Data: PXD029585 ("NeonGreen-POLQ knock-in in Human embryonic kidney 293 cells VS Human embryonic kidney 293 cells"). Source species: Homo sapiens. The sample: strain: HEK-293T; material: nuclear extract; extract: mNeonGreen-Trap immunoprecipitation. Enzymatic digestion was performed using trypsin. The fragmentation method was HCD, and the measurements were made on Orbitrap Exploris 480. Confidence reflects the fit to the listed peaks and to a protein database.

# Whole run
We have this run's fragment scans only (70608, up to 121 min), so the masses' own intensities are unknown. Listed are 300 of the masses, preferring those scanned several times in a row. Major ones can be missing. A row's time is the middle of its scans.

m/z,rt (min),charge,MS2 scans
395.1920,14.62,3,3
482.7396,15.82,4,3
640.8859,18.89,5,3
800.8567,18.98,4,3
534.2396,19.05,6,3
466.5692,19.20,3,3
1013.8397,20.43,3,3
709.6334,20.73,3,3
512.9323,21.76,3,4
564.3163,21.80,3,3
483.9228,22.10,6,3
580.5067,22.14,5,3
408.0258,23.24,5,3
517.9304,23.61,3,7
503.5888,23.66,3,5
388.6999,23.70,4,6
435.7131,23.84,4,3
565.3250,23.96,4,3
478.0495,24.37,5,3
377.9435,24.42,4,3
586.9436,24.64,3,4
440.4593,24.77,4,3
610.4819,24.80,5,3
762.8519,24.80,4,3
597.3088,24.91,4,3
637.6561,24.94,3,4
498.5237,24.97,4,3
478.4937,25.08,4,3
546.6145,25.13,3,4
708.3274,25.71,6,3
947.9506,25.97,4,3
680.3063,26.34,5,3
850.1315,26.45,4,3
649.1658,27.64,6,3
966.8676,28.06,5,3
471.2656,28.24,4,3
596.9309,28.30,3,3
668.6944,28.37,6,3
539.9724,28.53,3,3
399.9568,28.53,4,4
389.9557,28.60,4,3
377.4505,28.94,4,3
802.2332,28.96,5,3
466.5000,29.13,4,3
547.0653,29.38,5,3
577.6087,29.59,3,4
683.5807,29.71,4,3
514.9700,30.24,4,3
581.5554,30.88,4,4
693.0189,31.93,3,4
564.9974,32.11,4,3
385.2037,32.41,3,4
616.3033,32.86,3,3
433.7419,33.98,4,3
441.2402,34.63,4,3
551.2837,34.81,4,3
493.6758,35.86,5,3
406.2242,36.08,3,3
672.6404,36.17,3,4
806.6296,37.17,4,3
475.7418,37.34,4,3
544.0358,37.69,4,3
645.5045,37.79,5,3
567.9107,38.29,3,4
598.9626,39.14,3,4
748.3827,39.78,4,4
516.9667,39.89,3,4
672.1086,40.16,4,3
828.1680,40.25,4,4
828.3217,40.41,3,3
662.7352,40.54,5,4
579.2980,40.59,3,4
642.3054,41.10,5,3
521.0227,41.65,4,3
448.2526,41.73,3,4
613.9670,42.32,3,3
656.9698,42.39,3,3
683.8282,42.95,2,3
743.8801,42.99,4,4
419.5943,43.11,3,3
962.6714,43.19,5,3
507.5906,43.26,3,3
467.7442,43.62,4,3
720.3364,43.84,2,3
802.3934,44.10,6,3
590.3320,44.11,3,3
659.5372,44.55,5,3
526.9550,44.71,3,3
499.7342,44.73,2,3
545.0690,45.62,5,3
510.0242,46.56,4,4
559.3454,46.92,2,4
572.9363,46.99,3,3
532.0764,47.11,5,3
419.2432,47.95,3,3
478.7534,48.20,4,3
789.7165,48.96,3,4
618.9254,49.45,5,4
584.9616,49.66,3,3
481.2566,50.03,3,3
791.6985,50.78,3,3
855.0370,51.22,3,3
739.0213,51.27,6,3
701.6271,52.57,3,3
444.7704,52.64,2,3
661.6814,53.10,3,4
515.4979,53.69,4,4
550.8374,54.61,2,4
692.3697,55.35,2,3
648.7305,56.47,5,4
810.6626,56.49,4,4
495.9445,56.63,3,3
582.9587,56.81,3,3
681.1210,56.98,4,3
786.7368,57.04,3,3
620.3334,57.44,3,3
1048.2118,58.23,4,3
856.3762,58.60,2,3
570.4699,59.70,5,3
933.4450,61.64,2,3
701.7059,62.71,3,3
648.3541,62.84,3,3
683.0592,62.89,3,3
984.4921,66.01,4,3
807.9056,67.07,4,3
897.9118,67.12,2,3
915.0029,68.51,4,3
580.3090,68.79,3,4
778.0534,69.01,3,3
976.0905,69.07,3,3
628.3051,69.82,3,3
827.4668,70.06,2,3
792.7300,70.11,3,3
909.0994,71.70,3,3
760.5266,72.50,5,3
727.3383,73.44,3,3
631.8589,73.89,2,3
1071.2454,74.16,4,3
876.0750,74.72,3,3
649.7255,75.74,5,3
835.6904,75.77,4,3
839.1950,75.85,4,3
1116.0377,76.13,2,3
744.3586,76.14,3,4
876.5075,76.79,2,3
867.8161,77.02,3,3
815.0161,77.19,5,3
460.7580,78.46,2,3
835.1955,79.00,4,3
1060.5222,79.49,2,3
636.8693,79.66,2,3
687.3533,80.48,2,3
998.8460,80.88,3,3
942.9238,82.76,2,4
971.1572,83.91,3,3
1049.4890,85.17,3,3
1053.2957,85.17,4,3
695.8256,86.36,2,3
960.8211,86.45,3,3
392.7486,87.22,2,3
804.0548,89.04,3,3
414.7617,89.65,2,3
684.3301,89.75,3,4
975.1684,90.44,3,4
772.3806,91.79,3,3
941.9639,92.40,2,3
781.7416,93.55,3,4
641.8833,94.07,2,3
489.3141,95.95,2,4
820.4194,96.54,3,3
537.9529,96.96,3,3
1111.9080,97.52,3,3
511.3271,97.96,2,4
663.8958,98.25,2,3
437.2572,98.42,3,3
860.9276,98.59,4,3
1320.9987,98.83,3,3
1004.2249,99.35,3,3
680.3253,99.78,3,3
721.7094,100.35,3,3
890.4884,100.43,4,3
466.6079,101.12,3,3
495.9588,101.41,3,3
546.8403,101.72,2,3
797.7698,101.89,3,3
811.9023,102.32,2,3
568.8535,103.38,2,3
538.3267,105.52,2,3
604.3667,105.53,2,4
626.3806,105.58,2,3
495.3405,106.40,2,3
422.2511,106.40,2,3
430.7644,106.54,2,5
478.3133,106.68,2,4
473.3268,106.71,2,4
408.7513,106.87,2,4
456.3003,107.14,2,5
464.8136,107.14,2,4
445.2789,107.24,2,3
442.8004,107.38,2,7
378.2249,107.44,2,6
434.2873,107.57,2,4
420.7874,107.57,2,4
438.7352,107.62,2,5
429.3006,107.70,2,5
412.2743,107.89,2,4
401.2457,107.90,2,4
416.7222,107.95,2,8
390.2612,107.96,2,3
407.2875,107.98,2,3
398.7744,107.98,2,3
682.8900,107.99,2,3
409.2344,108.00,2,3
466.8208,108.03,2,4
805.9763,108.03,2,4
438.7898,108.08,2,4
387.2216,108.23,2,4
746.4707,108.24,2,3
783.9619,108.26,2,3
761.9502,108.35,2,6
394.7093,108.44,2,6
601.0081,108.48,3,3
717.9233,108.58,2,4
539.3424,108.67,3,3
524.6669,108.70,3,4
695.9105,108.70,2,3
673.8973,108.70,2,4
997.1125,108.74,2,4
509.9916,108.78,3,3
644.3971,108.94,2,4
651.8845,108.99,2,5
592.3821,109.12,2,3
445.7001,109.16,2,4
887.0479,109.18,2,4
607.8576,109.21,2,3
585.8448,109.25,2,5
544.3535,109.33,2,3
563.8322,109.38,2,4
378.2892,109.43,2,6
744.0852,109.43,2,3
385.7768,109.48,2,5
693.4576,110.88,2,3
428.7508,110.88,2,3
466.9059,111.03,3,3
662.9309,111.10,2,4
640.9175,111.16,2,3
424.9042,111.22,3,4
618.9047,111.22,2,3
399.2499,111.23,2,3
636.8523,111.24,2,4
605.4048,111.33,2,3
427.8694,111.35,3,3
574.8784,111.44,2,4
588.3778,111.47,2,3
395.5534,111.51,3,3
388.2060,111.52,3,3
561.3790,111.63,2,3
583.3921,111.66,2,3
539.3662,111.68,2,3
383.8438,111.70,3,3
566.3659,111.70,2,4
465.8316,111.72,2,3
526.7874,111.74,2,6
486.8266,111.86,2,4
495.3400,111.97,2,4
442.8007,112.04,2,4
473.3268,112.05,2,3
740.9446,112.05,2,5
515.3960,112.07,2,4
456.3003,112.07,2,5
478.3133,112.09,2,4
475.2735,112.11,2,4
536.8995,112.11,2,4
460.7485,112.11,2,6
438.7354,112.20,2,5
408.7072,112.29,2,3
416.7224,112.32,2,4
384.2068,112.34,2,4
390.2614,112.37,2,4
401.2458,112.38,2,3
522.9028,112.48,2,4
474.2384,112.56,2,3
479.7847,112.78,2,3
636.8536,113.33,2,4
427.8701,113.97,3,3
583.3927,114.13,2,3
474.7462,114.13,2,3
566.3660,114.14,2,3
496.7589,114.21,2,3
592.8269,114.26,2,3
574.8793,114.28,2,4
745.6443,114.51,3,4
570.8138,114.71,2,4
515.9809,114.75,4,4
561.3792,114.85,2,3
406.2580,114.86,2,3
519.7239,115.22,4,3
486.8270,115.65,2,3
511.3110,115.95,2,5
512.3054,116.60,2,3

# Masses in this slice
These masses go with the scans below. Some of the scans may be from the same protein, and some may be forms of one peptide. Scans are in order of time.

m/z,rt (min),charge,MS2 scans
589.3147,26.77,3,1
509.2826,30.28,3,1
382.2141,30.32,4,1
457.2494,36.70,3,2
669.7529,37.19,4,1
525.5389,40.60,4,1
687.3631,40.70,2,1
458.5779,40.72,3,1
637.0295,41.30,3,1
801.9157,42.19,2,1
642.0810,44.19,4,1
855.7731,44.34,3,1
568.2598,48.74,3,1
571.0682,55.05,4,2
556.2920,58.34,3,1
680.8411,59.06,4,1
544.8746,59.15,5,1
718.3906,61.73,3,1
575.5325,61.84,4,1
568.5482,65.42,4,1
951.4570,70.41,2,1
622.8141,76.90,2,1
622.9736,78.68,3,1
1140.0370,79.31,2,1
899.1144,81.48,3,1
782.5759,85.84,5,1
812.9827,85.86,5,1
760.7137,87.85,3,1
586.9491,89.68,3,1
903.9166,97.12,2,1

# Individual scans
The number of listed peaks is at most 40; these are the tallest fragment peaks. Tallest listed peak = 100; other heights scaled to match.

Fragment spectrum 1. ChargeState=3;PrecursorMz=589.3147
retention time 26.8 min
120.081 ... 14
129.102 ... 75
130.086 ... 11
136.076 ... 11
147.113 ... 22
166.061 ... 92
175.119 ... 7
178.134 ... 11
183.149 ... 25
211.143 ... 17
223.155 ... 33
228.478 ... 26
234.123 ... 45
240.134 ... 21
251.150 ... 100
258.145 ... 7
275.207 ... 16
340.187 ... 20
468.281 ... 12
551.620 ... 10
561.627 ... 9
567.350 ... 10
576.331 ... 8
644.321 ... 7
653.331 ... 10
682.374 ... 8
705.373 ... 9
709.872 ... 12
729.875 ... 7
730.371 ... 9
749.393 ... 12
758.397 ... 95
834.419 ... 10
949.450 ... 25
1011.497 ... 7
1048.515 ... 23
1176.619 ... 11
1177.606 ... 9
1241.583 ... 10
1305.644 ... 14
Possible identities:
#1 IHPLEKVDEEATEKK (99%)
Fragment ions:
  129.102 y1-H2O
  130.086 y1-NH3
  147.113 y1
  183.149 internal PL-CO
  211.143 internal PL
  223.155 a2
  240.134 internal EK-H2O
  251.150 b2
  258.145 internal EK
  275.207 y2
  340.187 internal PLE
  468.281 internal PLEK
  551.620 y14^3+
  567.350 internal PLEKV
  576.331 y5
  644.321 y11-H2O^2+
  653.331 y11^2+
  682.374 internal PLEKVD
  705.373 y6
  709.872 y12^2+
  749.393 y13-H2O^2+
  758.397 y13^2+
  834.419 y7
  949.450 y8
  1048.515 y9
  1176.619 y10
  1305.644 y11

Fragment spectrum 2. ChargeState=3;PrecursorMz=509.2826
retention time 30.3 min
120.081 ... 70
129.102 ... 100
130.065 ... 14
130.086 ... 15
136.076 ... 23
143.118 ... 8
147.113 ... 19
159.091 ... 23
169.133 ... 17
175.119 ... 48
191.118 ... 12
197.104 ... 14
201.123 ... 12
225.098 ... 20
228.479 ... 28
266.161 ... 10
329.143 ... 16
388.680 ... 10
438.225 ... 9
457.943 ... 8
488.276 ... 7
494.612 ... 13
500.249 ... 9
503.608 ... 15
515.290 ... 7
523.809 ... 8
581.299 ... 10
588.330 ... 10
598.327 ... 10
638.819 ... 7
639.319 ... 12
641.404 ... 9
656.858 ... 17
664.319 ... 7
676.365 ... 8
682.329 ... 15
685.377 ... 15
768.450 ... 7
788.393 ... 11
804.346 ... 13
Possible identities:
#1 GRHETTWTILRR (90%)
Fragment ions:
  159.091 imm W
  175.119 y1
  197.104 b2-NH3
  503.608 p-NH3^3+
  515.290 y8-NH3^2+
  523.809 y8^2+
  588.330 y9^2+
  641.404 y5-NH3
  656.858 y10^2+
  664.319 b6-H2O
  676.365 b11^2+
  682.329 b6

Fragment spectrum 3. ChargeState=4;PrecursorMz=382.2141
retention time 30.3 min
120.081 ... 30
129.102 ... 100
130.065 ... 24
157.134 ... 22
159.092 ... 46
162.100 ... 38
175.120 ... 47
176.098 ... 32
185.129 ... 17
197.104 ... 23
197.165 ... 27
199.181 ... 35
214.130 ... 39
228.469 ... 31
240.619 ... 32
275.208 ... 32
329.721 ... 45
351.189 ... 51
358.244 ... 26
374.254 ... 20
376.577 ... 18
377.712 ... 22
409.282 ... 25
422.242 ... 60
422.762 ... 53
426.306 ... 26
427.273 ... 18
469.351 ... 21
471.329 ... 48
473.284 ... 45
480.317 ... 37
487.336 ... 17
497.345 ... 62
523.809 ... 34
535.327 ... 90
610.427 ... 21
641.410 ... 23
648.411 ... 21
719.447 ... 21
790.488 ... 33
Possible identities:
#1 GRHETTWTILRR (99%)
Fragment ions:
  159.092 imm W
  175.120 y1
  176.098 b3^2+
  197.104 b2-NH3
  214.130 b2
  240.619 b4^2+
  329.721 y5^2+
  351.189 b3
  377.712 p-H2O^4+
  422.762 y6^2+
  427.273 y3-NH3
  473.284 y7^2+
  523.809 y8^2+
  641.410 y5-NH3
Probably co-isolated: KILAAIIM[+15.9949]KK (3+, m/z 382.25): y2 275.208, y3 422.242, b4 426.306, b5 497.345, y4 535.327, b6 610.427, y5 648.411, y6 719.447, y7 790.488

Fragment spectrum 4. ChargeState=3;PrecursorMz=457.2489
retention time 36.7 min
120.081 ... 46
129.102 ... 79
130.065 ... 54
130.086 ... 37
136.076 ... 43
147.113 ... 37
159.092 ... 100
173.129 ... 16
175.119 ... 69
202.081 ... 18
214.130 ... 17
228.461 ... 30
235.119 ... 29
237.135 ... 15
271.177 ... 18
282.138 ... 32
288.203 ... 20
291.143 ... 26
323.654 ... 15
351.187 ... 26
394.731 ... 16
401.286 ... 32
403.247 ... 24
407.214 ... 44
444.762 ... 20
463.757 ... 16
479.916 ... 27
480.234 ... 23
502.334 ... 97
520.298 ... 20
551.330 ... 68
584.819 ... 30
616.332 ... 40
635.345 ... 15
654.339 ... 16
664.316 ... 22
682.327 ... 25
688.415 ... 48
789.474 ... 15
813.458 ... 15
Compared with scan 3, the neutral mass is about 156.10 Da lighter. The peaks in common include scan 3's b2, b3 and y1.
Possible identities:
#1 GRHETTWTILR (99%)
Fragment ions:
  159.092 imm W
  175.119 y1
  214.130 b2
  271.177 y2-NH3
  282.138 b5-H2O^2+
  288.203 y2
  291.143 b5^2+
  351.187 b3
  401.286 y3
  480.234 b4
  502.334 y4
  664.316 b6-H2O
  682.327 b6
  688.415 y5

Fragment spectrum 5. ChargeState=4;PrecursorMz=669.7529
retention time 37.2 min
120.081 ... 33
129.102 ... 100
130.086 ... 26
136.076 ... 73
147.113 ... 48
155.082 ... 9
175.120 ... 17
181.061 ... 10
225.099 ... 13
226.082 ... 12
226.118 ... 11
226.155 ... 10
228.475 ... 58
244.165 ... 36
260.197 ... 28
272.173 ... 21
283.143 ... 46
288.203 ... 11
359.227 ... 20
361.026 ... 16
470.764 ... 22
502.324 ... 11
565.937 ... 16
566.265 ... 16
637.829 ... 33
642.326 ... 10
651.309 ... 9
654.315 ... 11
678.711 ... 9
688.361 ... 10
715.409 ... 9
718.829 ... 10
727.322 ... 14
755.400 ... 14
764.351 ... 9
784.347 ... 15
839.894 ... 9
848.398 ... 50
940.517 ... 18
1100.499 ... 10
Possible identities: unassigned

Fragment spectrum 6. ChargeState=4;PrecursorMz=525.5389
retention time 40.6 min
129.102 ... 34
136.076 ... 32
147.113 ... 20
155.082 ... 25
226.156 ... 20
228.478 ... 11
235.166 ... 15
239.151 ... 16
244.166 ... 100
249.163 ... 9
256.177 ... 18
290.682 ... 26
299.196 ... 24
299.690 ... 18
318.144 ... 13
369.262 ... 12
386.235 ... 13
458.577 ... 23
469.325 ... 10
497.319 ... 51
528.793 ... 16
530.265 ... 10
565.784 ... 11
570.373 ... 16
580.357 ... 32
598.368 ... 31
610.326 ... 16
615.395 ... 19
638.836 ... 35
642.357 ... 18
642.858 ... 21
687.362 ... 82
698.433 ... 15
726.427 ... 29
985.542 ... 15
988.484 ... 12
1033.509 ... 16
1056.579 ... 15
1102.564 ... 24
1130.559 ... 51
Possible identities:
#1 VRIQTQPGYANTLRDAAPK (99%)
Fragment ions:
  129.102 y1-H2O
  136.076 imm Y
  147.113 y1
  155.082 internal PG
  226.156 y2-H2O
  239.151 b2-NH3
  244.166 y2
  249.163 b4^2+
  256.177 b2
  290.682 b5-H2O^2+
  299.690 b5^2+
  318.144 internal PGY
  369.262 b3
  458.577 y13^3+
  469.325 a4
  497.319 b4
  528.793 y10^2+
  570.373 a5
  580.357 b5-H2O
  598.368 b5
  610.326 y11^2+
  638.836 y12^2+
  687.362 y13^2+
  698.433 a6
  726.427 b6
  985.542 y9
  1056.579 y10

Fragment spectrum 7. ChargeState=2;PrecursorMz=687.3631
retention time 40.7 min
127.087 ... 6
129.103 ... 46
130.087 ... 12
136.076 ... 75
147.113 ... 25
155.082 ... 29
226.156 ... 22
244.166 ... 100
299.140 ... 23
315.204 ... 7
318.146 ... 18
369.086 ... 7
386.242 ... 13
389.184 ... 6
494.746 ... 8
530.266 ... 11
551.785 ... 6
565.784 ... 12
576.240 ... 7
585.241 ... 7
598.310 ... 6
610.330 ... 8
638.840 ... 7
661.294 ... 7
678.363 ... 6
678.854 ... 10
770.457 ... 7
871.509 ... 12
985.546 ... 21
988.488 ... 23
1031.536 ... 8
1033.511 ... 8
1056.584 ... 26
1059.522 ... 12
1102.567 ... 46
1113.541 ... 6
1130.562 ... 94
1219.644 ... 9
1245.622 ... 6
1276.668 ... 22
Against scan 6, this peptide measures about 725.41 Da lighter. Shared peaks include scan 6's y1, y2, y9, y10, y11^2+ and y12^2+.
Possible identities:
#1 PGYANTLRDAAPK (99%)
Fragment ions:
  127.087 a2
  129.103 y1-H2O
  130.087 y1-NH3
  136.076 imm Y
  147.113 y1
  155.082 b2
  226.156 y2-H2O
  244.166 y2
  315.204 y3
  318.146 b3
  386.242 y4
  389.184 b4
  494.746 b9^2+
  530.266 b10^2+
  565.784 b11^2+
  610.330 y11^2+
  638.840 y12^2+
  678.363 p-H2O^2+
  678.854 p-NH3^2+
  770.457 y7
  871.509 y8
  985.546 y9
  988.488 b9
  1031.536 a10
  1056.584 y10
  1059.522 b10
  1102.567 a11
  1113.541 b11-NH3
  1130.562 b11
  1219.644 y11
  1276.668 y12

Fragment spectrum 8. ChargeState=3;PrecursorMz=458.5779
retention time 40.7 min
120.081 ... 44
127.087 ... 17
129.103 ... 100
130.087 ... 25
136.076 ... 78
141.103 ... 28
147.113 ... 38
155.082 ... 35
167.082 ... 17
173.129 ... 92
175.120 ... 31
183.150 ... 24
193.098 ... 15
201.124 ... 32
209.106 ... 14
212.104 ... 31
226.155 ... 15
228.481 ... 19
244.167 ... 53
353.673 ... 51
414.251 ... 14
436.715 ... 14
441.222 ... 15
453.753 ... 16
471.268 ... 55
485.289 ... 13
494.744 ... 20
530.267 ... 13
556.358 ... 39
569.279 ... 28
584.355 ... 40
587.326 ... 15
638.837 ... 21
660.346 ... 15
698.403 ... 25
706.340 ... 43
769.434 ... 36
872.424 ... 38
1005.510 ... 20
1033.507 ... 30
Same neutral mass as scan 7, in a different charge state and at about the same time. The peaks in common include that scan's b2, b9^2+, b10^2+, y1, y2 and y12^2+.
Possible identities:
#1 PGYANTLRDAAPK (99%)
Fragment ions:
  127.087 a2
  129.103 y1-H2O
  130.087 y1-NH3
  136.076 imm Y
  147.113 y1
  155.082 b2
  226.155 y2-H2O
  244.167 y2
  494.744 b9^2+
  530.267 b10^2+
  638.837 y12^2+

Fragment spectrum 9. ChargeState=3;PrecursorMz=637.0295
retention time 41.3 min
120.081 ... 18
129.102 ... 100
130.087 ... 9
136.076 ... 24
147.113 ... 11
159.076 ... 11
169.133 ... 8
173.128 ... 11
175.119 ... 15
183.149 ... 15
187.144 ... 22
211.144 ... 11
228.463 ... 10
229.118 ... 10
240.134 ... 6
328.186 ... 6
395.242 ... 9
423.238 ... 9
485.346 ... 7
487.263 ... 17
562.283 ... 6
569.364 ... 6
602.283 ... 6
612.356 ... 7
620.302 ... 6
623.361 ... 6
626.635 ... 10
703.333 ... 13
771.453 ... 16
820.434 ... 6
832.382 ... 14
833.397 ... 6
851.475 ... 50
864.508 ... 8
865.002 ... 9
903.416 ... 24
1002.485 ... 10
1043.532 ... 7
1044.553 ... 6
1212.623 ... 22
Possible identities:
#1 KVEVIKPLVAETDTPNR (99%)
Fragment ions:
  175.119 y1
  211.144 b2-NH3
  328.186 internal VEV
  487.263 y4
  569.364 b5
  602.283 y5
  703.333 y6
  832.382 y7
  903.416 y8
  1002.485 y9
  1212.623 y11

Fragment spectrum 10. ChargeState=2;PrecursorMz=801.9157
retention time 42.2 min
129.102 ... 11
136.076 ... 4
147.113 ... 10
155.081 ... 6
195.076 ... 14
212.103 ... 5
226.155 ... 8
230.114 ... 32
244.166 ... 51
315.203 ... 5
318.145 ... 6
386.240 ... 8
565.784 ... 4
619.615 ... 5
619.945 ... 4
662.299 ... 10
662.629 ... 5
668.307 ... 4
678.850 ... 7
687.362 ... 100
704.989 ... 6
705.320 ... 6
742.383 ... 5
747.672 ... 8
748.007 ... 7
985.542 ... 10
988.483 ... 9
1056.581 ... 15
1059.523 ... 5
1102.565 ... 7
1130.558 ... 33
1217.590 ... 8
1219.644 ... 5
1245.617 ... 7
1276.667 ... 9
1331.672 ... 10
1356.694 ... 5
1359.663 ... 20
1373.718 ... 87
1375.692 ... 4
Compared with scan 7, the neutral mass is about 229.11 Da heavier. Recurring here: that scan's y1, y2, y3, y4, y9, y10, y11 and y12. Shifted by that mass: that scan's b9 to 1217.590 (b11 here), b11 to 1359.663 (b13 here).
Possible identities:
#1 TQPGYANTLRDAAPK (99%)
Fragment ions:
  129.102 y1-H2O
  136.076 imm Y
  147.113 y1
  155.081 internal PG
  212.103 b2-H2O
  226.155 y2-H2O
  230.114 b2
  244.166 y2
  315.203 y3
  318.145 internal PGY
  386.240 y4
  678.850 y13-NH3^2+
  687.362 y13^2+
  742.383 y14-H2O^2+
  985.542 y9
  1056.581 y10
  1102.565 b10
  1217.590 b11
  1219.644 y11
  1276.667 y12
  1331.672 a13
  1356.694 y13-NH3
  1359.663 b13
  1373.718 y13

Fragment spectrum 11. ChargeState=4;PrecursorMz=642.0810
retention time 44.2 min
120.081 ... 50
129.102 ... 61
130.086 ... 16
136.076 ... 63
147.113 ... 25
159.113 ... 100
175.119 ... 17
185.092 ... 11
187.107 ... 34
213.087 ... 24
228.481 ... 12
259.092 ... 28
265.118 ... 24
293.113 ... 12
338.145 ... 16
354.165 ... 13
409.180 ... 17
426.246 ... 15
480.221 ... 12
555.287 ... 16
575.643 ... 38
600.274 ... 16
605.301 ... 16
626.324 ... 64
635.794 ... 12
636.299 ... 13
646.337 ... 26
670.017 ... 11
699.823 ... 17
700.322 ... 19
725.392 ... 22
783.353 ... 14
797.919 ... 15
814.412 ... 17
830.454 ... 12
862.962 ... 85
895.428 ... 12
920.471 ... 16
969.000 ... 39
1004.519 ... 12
Possible identities:
#1 SVEEIAPDPSEAKRPEPPSTSTLK (90%)
Fragment ions:
  129.102 y1-H2O
  130.086 y1-NH3
  147.113 y1
  159.113 a2
  187.107 b2
  575.643 y16^3+
  646.337 y18^3+
  670.017 y19^3+
  830.454 y8
  862.962 y16^2+
  920.471 y17^2+
  969.000 y18^2+
  1004.519 y19^2+

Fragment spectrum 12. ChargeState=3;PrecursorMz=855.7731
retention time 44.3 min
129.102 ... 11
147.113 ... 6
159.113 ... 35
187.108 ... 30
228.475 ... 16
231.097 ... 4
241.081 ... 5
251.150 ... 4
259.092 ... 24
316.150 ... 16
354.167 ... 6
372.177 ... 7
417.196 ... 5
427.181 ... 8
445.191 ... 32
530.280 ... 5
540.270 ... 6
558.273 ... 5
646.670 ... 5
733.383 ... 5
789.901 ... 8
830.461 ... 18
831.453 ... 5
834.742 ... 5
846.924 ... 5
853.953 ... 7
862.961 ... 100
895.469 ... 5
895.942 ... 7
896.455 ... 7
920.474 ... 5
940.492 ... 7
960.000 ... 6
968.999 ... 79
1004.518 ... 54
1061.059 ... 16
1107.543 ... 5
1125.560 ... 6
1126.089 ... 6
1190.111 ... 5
Same neutral mass as scan 11, at another charge and at about the same time. Shared peaks include scan 11's b2, y1, y8, y16^2+, y17^2+, y18^2+ and y19^2+.
Possible identities:
#1 SVEEIAPDPSEAKRPEPPSTSTLK (90%)
Fragment ions:
  129.102 y1-H2O
  147.113 y1
  159.113 a2
  187.108 b2
  231.097 internal EE-CO
  241.081 internal EE-H2O
  259.092 internal EE
  316.150 b3
  354.167 internal EEI-H2O
  372.177 internal EEI
  417.196 a4
  427.181 b4-H2O
  445.191 b4
  530.280 a5
  540.270 b5-H2O
  558.273 b5
  830.461 y8
  853.953 y16-H2O^2+
  862.961 y16^2+
  920.474 y17^2+
  960.000 y18-H2O^2+
  968.999 y18^2+
  1004.518 y19^2+
  1061.059 y20^2+
  1190.111 y22^2+

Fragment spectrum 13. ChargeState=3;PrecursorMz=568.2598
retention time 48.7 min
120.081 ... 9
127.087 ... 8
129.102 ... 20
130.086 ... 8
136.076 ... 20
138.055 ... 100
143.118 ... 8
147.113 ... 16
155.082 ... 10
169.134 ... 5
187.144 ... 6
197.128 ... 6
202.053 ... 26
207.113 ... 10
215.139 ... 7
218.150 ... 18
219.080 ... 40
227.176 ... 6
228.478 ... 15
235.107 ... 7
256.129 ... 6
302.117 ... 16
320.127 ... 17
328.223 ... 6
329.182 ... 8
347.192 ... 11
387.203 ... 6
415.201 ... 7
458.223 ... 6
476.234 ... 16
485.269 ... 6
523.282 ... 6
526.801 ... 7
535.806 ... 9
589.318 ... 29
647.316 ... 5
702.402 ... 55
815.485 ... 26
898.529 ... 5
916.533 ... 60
Possible identities:
#1 GEAGGQAEARENGEEAK (90%)
Fragment ions:
  129.102 y1-H2O
  130.086 y1-NH3
  147.113 y1
  218.150 y2
  329.182 y3-H2O
  347.192 y3
  458.223 y4-H2O
  476.234 y4

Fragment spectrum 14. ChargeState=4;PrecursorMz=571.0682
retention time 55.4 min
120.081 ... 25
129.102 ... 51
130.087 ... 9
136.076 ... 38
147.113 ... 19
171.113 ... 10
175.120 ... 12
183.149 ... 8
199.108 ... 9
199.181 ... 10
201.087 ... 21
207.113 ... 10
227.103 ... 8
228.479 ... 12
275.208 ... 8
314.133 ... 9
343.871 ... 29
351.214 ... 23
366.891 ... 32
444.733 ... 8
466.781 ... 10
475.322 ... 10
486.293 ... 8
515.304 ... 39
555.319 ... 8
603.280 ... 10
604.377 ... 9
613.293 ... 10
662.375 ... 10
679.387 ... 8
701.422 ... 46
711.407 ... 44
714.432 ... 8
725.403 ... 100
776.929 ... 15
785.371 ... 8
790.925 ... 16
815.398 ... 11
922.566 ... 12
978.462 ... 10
Possible identities:
#1 VYFRLPRPPPPEMPESLKK (99%)
Fragment ions:
  120.081 imm F
  129.102 y1-H2O
  130.087 y1-NH3
  136.076 imm Y
  147.113 y1
  199.108 internal PE-CO
  227.103 internal PE
  275.208 y2
  314.133 internal PES
  343.871 b8^3+
  351.214 y6^2+
  466.781 b7^2+
  475.322 y4
  515.304 b8^2+
  555.319 b9-NH3^2+
  662.375 b5-NH3
  679.387 b5
  701.422 y6
  725.403 b12^2+
  790.925 b13^2+

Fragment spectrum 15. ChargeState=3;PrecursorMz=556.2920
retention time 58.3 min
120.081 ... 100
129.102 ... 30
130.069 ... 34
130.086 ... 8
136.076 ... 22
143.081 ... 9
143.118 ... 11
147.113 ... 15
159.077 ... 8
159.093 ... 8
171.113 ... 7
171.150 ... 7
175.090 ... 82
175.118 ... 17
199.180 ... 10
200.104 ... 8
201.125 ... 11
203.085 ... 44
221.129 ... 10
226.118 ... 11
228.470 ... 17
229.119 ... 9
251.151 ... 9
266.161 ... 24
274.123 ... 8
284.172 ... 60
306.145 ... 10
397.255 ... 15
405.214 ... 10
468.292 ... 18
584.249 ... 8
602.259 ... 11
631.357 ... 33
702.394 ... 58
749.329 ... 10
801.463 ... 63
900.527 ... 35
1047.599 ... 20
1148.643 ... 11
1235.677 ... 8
Possible identities:
#1 MAAGTSTFVVAYAIHK (99%)
Fragment ions:
  120.081 imm F
  129.102 y1-H2O
  130.086 y1-NH3
  136.076 imm Y
  143.081 internal AA
  143.118 internal VA-CO
  147.113 y1
  159.077 internal GT
  171.113 internal VA
  175.090 a2
  200.104 internal AAG
  203.085 b2
  251.151 internal IH
  266.161 y2-H2O
  274.123 b3
  284.172 y2
  306.145 internal AYA
  397.255 y3
  405.214 internal VAYA
  468.292 y4
  602.259 b7-H2O
  631.357 y5
  702.394 y6
  749.329 b8-H2O
  801.463 y7
  900.527 y8
  1047.599 y9
  1148.643 y10
  1235.677 y11

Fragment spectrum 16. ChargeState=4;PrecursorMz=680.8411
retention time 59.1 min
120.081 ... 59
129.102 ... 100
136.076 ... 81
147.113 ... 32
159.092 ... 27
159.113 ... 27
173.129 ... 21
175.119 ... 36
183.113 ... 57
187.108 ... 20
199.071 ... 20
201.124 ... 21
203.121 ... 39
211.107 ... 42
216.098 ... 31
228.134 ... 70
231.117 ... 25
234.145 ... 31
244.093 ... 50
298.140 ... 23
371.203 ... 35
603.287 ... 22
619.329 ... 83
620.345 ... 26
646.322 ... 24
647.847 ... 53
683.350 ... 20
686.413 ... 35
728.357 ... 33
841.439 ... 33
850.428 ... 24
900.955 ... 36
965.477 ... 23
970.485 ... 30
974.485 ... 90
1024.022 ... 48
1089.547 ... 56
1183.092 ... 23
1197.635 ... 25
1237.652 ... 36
Possible identities:
#1 LNESVMVFTKDQTEKEIDEIHSK (99%)
Fragment ions:
  120.081 imm F
  129.102 y1-H2O
  147.113 y1
  159.113 internal SV-CO
  187.108 internal SV
  203.121 internal VM-CO
  211.107 b2-NH3
  216.098 internal NE-CO
  228.134 b2
  231.117 internal VM
  234.145 y2
  244.093 internal NE
  371.203 y3
  728.357 y6
  841.439 y7
  850.428 y14^2+
  900.955 y15^2+
  965.477 y16-H2O^2+
  970.485 y8
  974.485 y16^2+
  1024.022 y17^2+
  1089.547 y18^2+

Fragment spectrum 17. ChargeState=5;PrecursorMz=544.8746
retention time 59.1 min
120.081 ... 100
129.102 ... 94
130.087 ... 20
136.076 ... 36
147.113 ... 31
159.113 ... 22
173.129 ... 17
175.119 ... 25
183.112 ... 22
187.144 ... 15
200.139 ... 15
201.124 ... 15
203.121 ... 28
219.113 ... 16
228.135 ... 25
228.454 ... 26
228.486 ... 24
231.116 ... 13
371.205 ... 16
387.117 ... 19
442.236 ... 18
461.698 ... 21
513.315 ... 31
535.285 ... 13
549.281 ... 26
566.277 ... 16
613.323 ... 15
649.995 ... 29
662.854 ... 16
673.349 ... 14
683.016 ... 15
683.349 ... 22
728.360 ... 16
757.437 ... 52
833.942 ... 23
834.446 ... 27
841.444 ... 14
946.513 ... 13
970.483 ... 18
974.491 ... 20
Same neutral mass as scan 16, at another charge and at about the same time. Shared peaks include that scan's b2, y1, y3, y6, y7, y8 and y16^2+.
Possible identities:
#1 LNESVMVFTKDQTEKEIDEIHSK (90%)
Fragment ions:
  120.081 imm F
  129.102 y1-H2O
  130.087 y1-NH3
  147.113 y1
  200.139 a2
  228.135 b2
  371.205 y3
  649.995 y16^3+
  683.016 y17^3+
  683.349 y17^3+ iso1
  728.360 y6
  841.444 y7
  970.483 y8
  974.491 y16^2+

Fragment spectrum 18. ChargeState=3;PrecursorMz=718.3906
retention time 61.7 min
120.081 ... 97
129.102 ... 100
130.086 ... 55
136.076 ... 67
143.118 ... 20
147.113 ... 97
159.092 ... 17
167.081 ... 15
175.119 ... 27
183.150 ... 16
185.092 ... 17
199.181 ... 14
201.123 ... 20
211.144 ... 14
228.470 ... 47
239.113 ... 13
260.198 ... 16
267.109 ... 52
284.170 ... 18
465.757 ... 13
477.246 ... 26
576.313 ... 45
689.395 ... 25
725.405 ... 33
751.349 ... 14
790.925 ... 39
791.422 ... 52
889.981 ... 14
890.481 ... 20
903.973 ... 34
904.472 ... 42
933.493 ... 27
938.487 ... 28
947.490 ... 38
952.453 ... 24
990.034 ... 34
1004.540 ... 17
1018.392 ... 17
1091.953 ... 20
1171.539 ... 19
Against scan 14, this peptide measures about 128.09 Da lighter. The peaks in common include scan 14's b12^2+, b13^2+ and y1.
Possible identities:
#1 VYFRLPRPPPPEMPESLK (90%)
Fragment ions:
  120.081 imm F
  129.102 y1-H2O
  130.086 y1-NH3
  136.076 imm Y
  147.113 y1
  260.198 y2
  725.405 b12^2+
  790.925 b13^2+
  791.422 b13^2+ iso1
  903.973 b15^2+
  904.472 b15^2+ iso1
  938.487 b16-H2O^2+
  947.490 b16^2+

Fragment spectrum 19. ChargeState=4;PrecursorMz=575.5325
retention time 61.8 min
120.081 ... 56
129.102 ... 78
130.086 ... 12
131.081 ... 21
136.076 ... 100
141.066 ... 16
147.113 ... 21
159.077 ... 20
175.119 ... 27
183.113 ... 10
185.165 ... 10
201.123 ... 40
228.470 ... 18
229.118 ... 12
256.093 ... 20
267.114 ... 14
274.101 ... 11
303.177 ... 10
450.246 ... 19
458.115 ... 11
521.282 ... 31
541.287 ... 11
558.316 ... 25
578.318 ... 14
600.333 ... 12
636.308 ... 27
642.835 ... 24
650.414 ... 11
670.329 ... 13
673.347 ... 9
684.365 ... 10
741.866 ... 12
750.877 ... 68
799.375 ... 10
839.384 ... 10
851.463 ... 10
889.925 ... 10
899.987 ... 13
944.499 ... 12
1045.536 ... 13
Possible identities:
#1 ERGEPIRLFGETDYDAFQR (90%)
Fragment ions:
  120.081 imm F
  136.076 imm Y
  175.119 y1
  303.177 y2
  450.246 y3
  521.282 y4
  578.318 b10^2+
  636.308 y5
  642.835 b11^2+
  741.866 b13-H2O^2+
  750.877 b13^2+
  799.375 y6
  889.925 b15^2+

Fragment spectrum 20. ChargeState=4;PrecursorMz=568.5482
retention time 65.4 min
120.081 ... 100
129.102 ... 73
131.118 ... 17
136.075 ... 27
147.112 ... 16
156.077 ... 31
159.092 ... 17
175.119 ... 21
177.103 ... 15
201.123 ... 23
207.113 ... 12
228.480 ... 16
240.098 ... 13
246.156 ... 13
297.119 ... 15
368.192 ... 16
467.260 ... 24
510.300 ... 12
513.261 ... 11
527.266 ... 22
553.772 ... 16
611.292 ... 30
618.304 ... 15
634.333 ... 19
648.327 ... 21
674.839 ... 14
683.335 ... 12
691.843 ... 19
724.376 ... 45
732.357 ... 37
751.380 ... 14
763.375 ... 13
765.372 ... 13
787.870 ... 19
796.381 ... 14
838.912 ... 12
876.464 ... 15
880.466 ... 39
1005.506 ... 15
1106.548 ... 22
Possible identities:
#1 RPRPEGMQTLESFFKPLTH (90%)
Fragment ions:
  120.081 imm F
  156.077 y1
  467.260 y4
  527.266 b9^2+
  648.327 b11^2+
  683.335 b12-NH3^2+
  691.843 b12^2+
  724.376 y12^2+
  765.372 b13^2+
  838.912 b14^2+

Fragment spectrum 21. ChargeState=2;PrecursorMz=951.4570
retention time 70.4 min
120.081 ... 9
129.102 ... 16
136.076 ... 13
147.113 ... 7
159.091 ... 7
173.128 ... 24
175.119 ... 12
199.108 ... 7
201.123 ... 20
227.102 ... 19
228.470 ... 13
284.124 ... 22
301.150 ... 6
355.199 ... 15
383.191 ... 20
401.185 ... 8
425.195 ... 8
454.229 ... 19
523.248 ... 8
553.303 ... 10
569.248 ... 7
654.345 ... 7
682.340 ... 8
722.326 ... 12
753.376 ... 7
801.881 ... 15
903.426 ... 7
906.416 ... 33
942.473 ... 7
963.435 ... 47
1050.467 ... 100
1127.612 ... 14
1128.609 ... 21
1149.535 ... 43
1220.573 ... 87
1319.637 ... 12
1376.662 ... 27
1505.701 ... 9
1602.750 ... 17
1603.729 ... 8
Possible identities:
#1 ADLPEGVAVSGPSPAEFCR (99%)
Fragment ions:
  120.081 imm F
  175.119 y1
  199.108 internal PE-CO
  227.102 internal PE
  284.124 internal PEG
  383.191 internal PEGV
  425.195 y3
  454.229 internal PEGVA
  654.345 a7
  682.340 b7
  722.326 y6
  753.376 b8
  801.881 y16^2+
  906.416 y8
  963.435 y9
  1050.467 y10
  1149.535 y11
  1220.573 y12
  1319.637 y13
  1376.662 y14
  1505.701 y15
  1602.750 y16

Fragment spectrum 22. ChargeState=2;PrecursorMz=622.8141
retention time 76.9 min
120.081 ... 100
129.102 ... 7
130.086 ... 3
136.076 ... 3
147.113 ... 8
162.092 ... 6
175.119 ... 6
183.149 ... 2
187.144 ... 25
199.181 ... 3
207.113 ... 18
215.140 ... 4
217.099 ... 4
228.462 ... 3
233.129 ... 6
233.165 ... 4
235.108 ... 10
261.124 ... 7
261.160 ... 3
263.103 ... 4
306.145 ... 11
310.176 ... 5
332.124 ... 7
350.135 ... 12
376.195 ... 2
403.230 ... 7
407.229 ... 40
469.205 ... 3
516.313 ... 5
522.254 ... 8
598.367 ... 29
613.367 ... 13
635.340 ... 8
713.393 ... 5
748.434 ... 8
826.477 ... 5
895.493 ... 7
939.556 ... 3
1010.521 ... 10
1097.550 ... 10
Possible identities:
#1 FSDFLLDPYK (99%)
Fragment ions:
  120.081 imm F
  129.102 y1-H2O
  130.086 y1-NH3
  136.076 imm Y
  147.113 y1
  207.113 a2
  217.099 b2-H2O
  233.129 internal PY-CO
  233.165 internal FL-CO
  235.108 b2
  261.124 internal PY
  261.160 internal FL
  263.103 internal DF
  310.176 y2
  332.124 b3-H2O
  350.135 b3
  407.229 y3
  522.254 y4
  635.340 y5
  895.493 y7
  1010.521 y8
  1097.550 y9

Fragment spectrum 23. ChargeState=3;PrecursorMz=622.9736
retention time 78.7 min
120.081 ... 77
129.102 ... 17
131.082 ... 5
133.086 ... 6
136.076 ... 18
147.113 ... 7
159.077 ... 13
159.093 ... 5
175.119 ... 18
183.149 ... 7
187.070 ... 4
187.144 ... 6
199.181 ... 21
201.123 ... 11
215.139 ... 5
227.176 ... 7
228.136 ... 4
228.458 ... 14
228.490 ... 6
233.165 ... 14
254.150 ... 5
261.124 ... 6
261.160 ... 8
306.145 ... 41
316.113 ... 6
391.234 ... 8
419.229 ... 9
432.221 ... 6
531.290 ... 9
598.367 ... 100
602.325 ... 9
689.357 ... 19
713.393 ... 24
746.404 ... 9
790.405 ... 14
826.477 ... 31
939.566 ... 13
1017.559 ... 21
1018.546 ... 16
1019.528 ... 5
Possible identities:
#1 ASIDEAYVDLTSAVQER (90%)
Fragment ions:
  131.082 a2
  136.076 imm Y
  159.077 b2
  175.119 y1
  254.150 b3-H2O
  432.221 y3
  531.290 y4
  602.325 y5
  689.357 y6
  790.405 y7

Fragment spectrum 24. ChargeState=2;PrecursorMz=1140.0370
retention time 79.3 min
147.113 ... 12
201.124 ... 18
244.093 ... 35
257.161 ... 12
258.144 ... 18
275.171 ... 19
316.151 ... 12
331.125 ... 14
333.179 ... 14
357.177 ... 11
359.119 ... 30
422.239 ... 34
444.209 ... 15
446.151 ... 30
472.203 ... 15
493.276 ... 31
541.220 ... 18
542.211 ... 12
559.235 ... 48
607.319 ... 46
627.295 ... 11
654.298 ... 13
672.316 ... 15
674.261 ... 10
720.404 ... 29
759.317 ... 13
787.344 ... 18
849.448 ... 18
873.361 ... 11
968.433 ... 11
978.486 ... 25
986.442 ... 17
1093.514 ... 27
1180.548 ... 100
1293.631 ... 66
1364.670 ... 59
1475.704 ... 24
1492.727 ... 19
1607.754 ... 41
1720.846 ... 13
Possible identities:
#1 LSDQDLDQALSDEELNAFQK (99%)
Fragment ions:
  147.113 y1
  201.124 b2
  244.093 internal DQ
  257.161 y2-H2O
  258.144 y2-NH3
  275.171 y2
  316.151 b3
  331.125 internal SDQ
  357.177 internal QDL
  359.119 internal DQD
  422.239 y3
  444.209 b4
  446.151 internal SDQD
  472.203 internal DQDL
  493.276 y4
  541.220 b5-H2O
  542.211 b5-NH3
  559.235 b5
  607.319 y5
  672.316 b6
  720.404 y6
  787.344 b7
  849.448 y7
  968.433 b9-H2O
  978.486 y8
  986.442 b9
  1093.514 y9
  1180.548 y10
  1293.631 y11
  1364.670 y12
  1475.704 y13-NH3
  1492.727 y13
  1607.754 y14
  1720.846 y15

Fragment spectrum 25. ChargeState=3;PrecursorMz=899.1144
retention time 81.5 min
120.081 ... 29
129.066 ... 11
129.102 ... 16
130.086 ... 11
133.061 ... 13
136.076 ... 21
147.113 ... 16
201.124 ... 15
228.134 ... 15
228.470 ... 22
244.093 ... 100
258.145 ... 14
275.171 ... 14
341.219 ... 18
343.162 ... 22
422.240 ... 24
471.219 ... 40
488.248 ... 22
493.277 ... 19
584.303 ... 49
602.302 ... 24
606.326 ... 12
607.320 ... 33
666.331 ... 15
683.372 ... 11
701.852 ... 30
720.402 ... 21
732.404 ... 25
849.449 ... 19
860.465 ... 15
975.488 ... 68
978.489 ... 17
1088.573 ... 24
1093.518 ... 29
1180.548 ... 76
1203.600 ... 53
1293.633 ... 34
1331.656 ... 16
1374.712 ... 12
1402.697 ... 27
Compared with scan 24, the neutral mass is about 416.26 Da heavier. Shared peaks include that scan's y4, y5, y6, y7, y8, y9, y10 and y11. Moved by the same mass: that scan's b3 to 732.404 (b6 here), b4 to 860.465 (b7 here), b5 to 975.488 (b8 here), b6 to 1088.573 (b9 here), b7 to 1203.600 (b10 here).
Possible identities:
#1 IFRLSDQDLDQALSDEELNAFQK (99%)
Fragment ions:
  120.081 imm F
  129.102 y1-H2O
  130.086 y1-NH3
  147.113 y1
  201.124 internal LS
  228.134 internal LN
  244.093 internal DQ
  258.145 y2-NH3
  275.171 y2
  422.240 y3
  488.248 b8^2+
  493.277 y4
  602.302 b10^2+
  607.320 y5
  666.331 b11^2+
  701.852 b12^2+
  720.402 y6
  732.404 b6
  849.449 y7
  860.465 b7
  975.488 b8
  978.489 y8
  1088.573 b9
  1093.518 y9
  1180.548 y10
  1203.600 b10
  1293.633 y11
  1331.656 b11
  1402.697 b12

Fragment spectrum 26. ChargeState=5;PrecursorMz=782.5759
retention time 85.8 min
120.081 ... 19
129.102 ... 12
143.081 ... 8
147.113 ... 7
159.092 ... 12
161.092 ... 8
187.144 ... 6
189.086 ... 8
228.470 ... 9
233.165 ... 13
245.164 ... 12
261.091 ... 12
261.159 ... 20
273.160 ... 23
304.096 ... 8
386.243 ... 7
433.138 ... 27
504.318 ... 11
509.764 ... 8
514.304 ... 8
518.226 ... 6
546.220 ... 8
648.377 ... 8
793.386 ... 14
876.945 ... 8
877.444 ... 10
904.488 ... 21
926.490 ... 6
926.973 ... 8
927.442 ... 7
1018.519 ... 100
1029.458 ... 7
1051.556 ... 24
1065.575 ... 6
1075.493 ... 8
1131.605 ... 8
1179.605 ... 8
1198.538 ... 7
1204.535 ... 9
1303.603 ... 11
Possible identities:
#1 STGSSQLTHKEAWEEEQEVAELLKEEFPAWYEK (60%)
Fragment ions:
  120.081 imm F
  129.102 y1-H2O
  147.113 y1
  159.092 imm W
  161.092 a2
  189.086 b2
  793.386 y6
  876.945 y14^2+
  877.444 y14^2+ iso1
  926.490 y15^2+
  1029.458 b18^2+
  1198.538 y9

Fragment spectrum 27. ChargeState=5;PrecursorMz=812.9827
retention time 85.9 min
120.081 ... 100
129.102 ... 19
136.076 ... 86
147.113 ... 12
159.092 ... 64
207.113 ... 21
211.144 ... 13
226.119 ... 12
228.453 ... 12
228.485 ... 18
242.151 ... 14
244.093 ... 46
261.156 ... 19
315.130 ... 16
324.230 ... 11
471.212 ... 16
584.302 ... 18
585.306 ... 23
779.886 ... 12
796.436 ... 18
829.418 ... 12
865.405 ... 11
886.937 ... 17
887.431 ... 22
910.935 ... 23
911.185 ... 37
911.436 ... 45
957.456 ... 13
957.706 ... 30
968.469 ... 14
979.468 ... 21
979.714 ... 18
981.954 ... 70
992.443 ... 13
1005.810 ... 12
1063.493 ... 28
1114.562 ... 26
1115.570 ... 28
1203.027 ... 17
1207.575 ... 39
Possible identities:
#1 FSWPFREPVTRDEAEDYYDVITHPMDFQTVQNK (90%)
Fragment ions:
  120.081 imm F
  129.102 y1-H2O
  136.076 imm Y
  147.113 y1
  159.092 imm W
  207.113 a2
  261.156 y2
  779.886 y13^2+
  829.418 y14^2+
  886.937 y15^2+
  887.431 y15^2+ iso1
  968.469 y16^2+
  981.954 b16^2+
  1063.493 b17^2+
  1207.575 y10

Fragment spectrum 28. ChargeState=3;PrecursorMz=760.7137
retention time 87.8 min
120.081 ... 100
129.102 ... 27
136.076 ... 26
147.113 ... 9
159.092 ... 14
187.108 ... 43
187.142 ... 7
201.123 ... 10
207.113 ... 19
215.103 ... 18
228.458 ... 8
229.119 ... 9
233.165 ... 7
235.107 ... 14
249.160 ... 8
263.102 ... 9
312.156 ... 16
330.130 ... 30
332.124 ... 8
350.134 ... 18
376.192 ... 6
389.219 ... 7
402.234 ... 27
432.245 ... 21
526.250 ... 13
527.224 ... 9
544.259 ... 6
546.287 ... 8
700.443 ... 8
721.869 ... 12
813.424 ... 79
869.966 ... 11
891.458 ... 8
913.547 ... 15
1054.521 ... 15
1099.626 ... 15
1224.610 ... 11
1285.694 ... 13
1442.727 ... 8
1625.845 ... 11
Compared with scan 22, this peptide measures about 1035.51 Da heavier. Shared peaks include that scan's b2, b3 and y1. Shifted by that mass: scan 22's y3 to 1442.727 (y12 here).
Possible identities:
#1 FSDFLLDPYKYMTLNPSTK (90%)
Fragment ions:
  120.081 imm F
  129.102 y1-H2O
  136.076 imm Y
  147.113 y1
  159.092 y3-H2O^2+
  207.113 a2
  235.107 b2
  332.124 b3-H2O
  350.134 b3
  389.219 internal PYK
  432.245 y4
  546.287 y5
  721.869 y12^2+
  891.458 y8
  1054.521 y9
  1442.727 y12
Probably co-isolated: DVDLTLPGWGEWGGVGLKPSAK (3+, m/z 761.40): b2 215.103, b3 330.130, y4 402.234, b5 544.259, y10 913.547, y11 1099.626, y13 1285.694, y16 1625.845

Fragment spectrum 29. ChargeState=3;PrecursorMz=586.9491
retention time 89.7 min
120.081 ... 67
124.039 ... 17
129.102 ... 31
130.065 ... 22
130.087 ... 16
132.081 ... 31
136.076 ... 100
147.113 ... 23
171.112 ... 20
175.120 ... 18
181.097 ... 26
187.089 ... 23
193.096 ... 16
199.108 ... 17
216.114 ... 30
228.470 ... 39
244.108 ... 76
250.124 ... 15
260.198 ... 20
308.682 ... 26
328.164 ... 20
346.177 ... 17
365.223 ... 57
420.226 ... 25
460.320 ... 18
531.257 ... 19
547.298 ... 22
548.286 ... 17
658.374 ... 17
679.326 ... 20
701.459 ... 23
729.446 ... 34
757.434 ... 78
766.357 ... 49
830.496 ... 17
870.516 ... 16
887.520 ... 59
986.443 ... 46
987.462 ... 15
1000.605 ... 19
Possible identities:
#1 GWAPTFLGYSMQGLCK (99%)
Fragment ions:
  120.081 imm F
  129.102 y1-H2O
  130.087 y1-NH3
  136.076 imm Y
  147.113 y1
  171.112 internal LG
  181.097 internal PT-H2O
  199.108 internal PT
  216.114 a2
  244.108 b2
  250.124 y2
  346.177 y3-NH3
  420.226 y4
  531.257 y5-NH3
  548.286 y5
  679.326 y6
  766.357 y7
  986.443 y9

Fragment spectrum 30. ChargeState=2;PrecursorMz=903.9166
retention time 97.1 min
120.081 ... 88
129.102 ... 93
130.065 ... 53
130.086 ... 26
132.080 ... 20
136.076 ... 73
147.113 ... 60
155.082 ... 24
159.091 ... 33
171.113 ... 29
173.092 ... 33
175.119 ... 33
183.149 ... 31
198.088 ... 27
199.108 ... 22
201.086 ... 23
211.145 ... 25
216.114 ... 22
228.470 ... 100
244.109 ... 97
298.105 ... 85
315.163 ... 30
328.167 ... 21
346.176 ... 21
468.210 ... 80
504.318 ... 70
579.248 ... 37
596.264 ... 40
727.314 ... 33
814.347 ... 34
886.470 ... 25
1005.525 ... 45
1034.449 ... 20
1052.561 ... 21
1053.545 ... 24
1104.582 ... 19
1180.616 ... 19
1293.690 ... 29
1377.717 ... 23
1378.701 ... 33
Possible identities:
#1 GWAPTFLGYSMQGLC[+47.9847]K (40%)
Fragment ions:
  120.081 imm F
  129.102 y1-H2O
  130.086 y1-NH3
  136.076 imm Y
  147.113 y1
  159.091 imm W
  171.113 internal LG
  199.108 internal PT
  216.114 a2
  244.109 b2
  298.105 y2
  328.167 internal PTF-H2O
  346.176 internal PTF
  468.210 y4
  579.248 y5-NH3
  596.264 y5
  727.314 y6
  814.347 y7

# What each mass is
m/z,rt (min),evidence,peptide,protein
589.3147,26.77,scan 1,IHPLEKVDEEATEKK,BAZ1B
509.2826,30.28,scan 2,GRHETTWTILRR,RHOT2
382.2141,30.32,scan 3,GRHETTWTILRR,RHOT2
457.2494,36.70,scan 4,GRHETTWTILR,RHOT2
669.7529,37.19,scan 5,unlabelled,-
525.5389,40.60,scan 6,VRIQTQPGYANTLRDAAPK,SLC25A3
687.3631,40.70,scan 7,PGYANTLRDAAPK,SLC25A3
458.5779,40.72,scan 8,PGYANTLRDAAPK,SLC25A3
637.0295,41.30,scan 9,KVEVIKPLVAETDTPNR,HMGCR
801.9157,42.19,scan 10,TQPGYANTLRDAAPK,SLC25A3
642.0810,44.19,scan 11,SVEEIAPDPSEAKRPEPPSTSTLK,RAD18
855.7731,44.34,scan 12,SVEEIAPDPSEAKRPEPPSTSTLK,RAD18
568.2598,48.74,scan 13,GEAGGQAEARENGEEAK,-
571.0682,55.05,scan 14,VYFRLPRPPPPEMPESLKK,SLC25A3
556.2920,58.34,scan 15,MAAGTSTFVVAYAIHK,FAM210B
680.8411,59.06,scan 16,LNESVMVFTKDQTEKEIDEIHSK,RAD18
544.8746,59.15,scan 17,LNESVMVFTKDQTEKEIDEIHSK,RAD18
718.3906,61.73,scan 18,VYFRLPRPPPPEMPESLK,SLC25A3
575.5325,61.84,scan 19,ERGEPIRLFGETDYDAFQR,PRPF18
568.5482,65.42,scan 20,RPRPEGMQTLESFFKPLTH,POLH
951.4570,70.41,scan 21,ADLPEGVAVSGPSPAEFCR,RHOT2
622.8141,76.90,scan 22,FSDFLLDPYK,BAZ1B
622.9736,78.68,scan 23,ASIDEAYVDLTSAVQER,POLH
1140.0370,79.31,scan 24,LSDQDLDQALSDEELNAFQK,RHOT2
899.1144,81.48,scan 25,IFRLSDQDLDQALSDEELNAFQK,RHOT2
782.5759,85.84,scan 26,STGSSQLTHKEAWEEEQEVAELLKEEFPAWYEK (uncertain),"BAZ1B, if the peptide is right"
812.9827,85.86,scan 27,FSWPFREPVTRDEAEDYYDVITHPMDFQTVQNK,BAZ1B
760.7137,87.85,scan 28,FSDFLLDPYKYMTLNPSTK,BAZ1B
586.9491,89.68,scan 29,GWAPTFLGYSMQGLCK,SLC25A3
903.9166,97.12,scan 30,GWAPTFLGYSMQGLC[+47.9847]K (only a guess),"SLC25A3, if the peptide is right"

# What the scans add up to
- Scans 1, 22, 27 and 28: 4 peptides of Tyrosine-protein kinase BAZ1B (BAZ1B, Q9UIG0). These scans cover residues 137-151, 288-306 and 1360-1392 of its 1483 residues. Scan 26 may belong here too.
- Scans 2, 3, 4, 21, 24 and 25: 5 peptides of Mitochondrial Rho GTPase 2 (RHOT2, Q8IXI1). These scans cover residues 192-214, 262-273 and 526-544 of its 618 residues.
- Scans 6, 7, 8, 10, 14, 18 and 29: 6 peptides of Solute carrier family 25 member 3 (SLC25A3, Q00325). These scans cover residues 122-137, 188-206 and 338-356 of its 362 residues. Scan 30 may belong here too.
- Scans 11, 12, 16 and 17: 2 peptides of E3 ubiquitin-protein ligase RAD18 (RAD18, Q9NS91). These scans cover residues 174-197 and 319-341 of its 495 residues.
- Scans 20 and 23: 2 peptides of DNA polymerase eta (POLH, Q9Y253). These scans cover residues 112-128 and 695-713 of its 713 residues.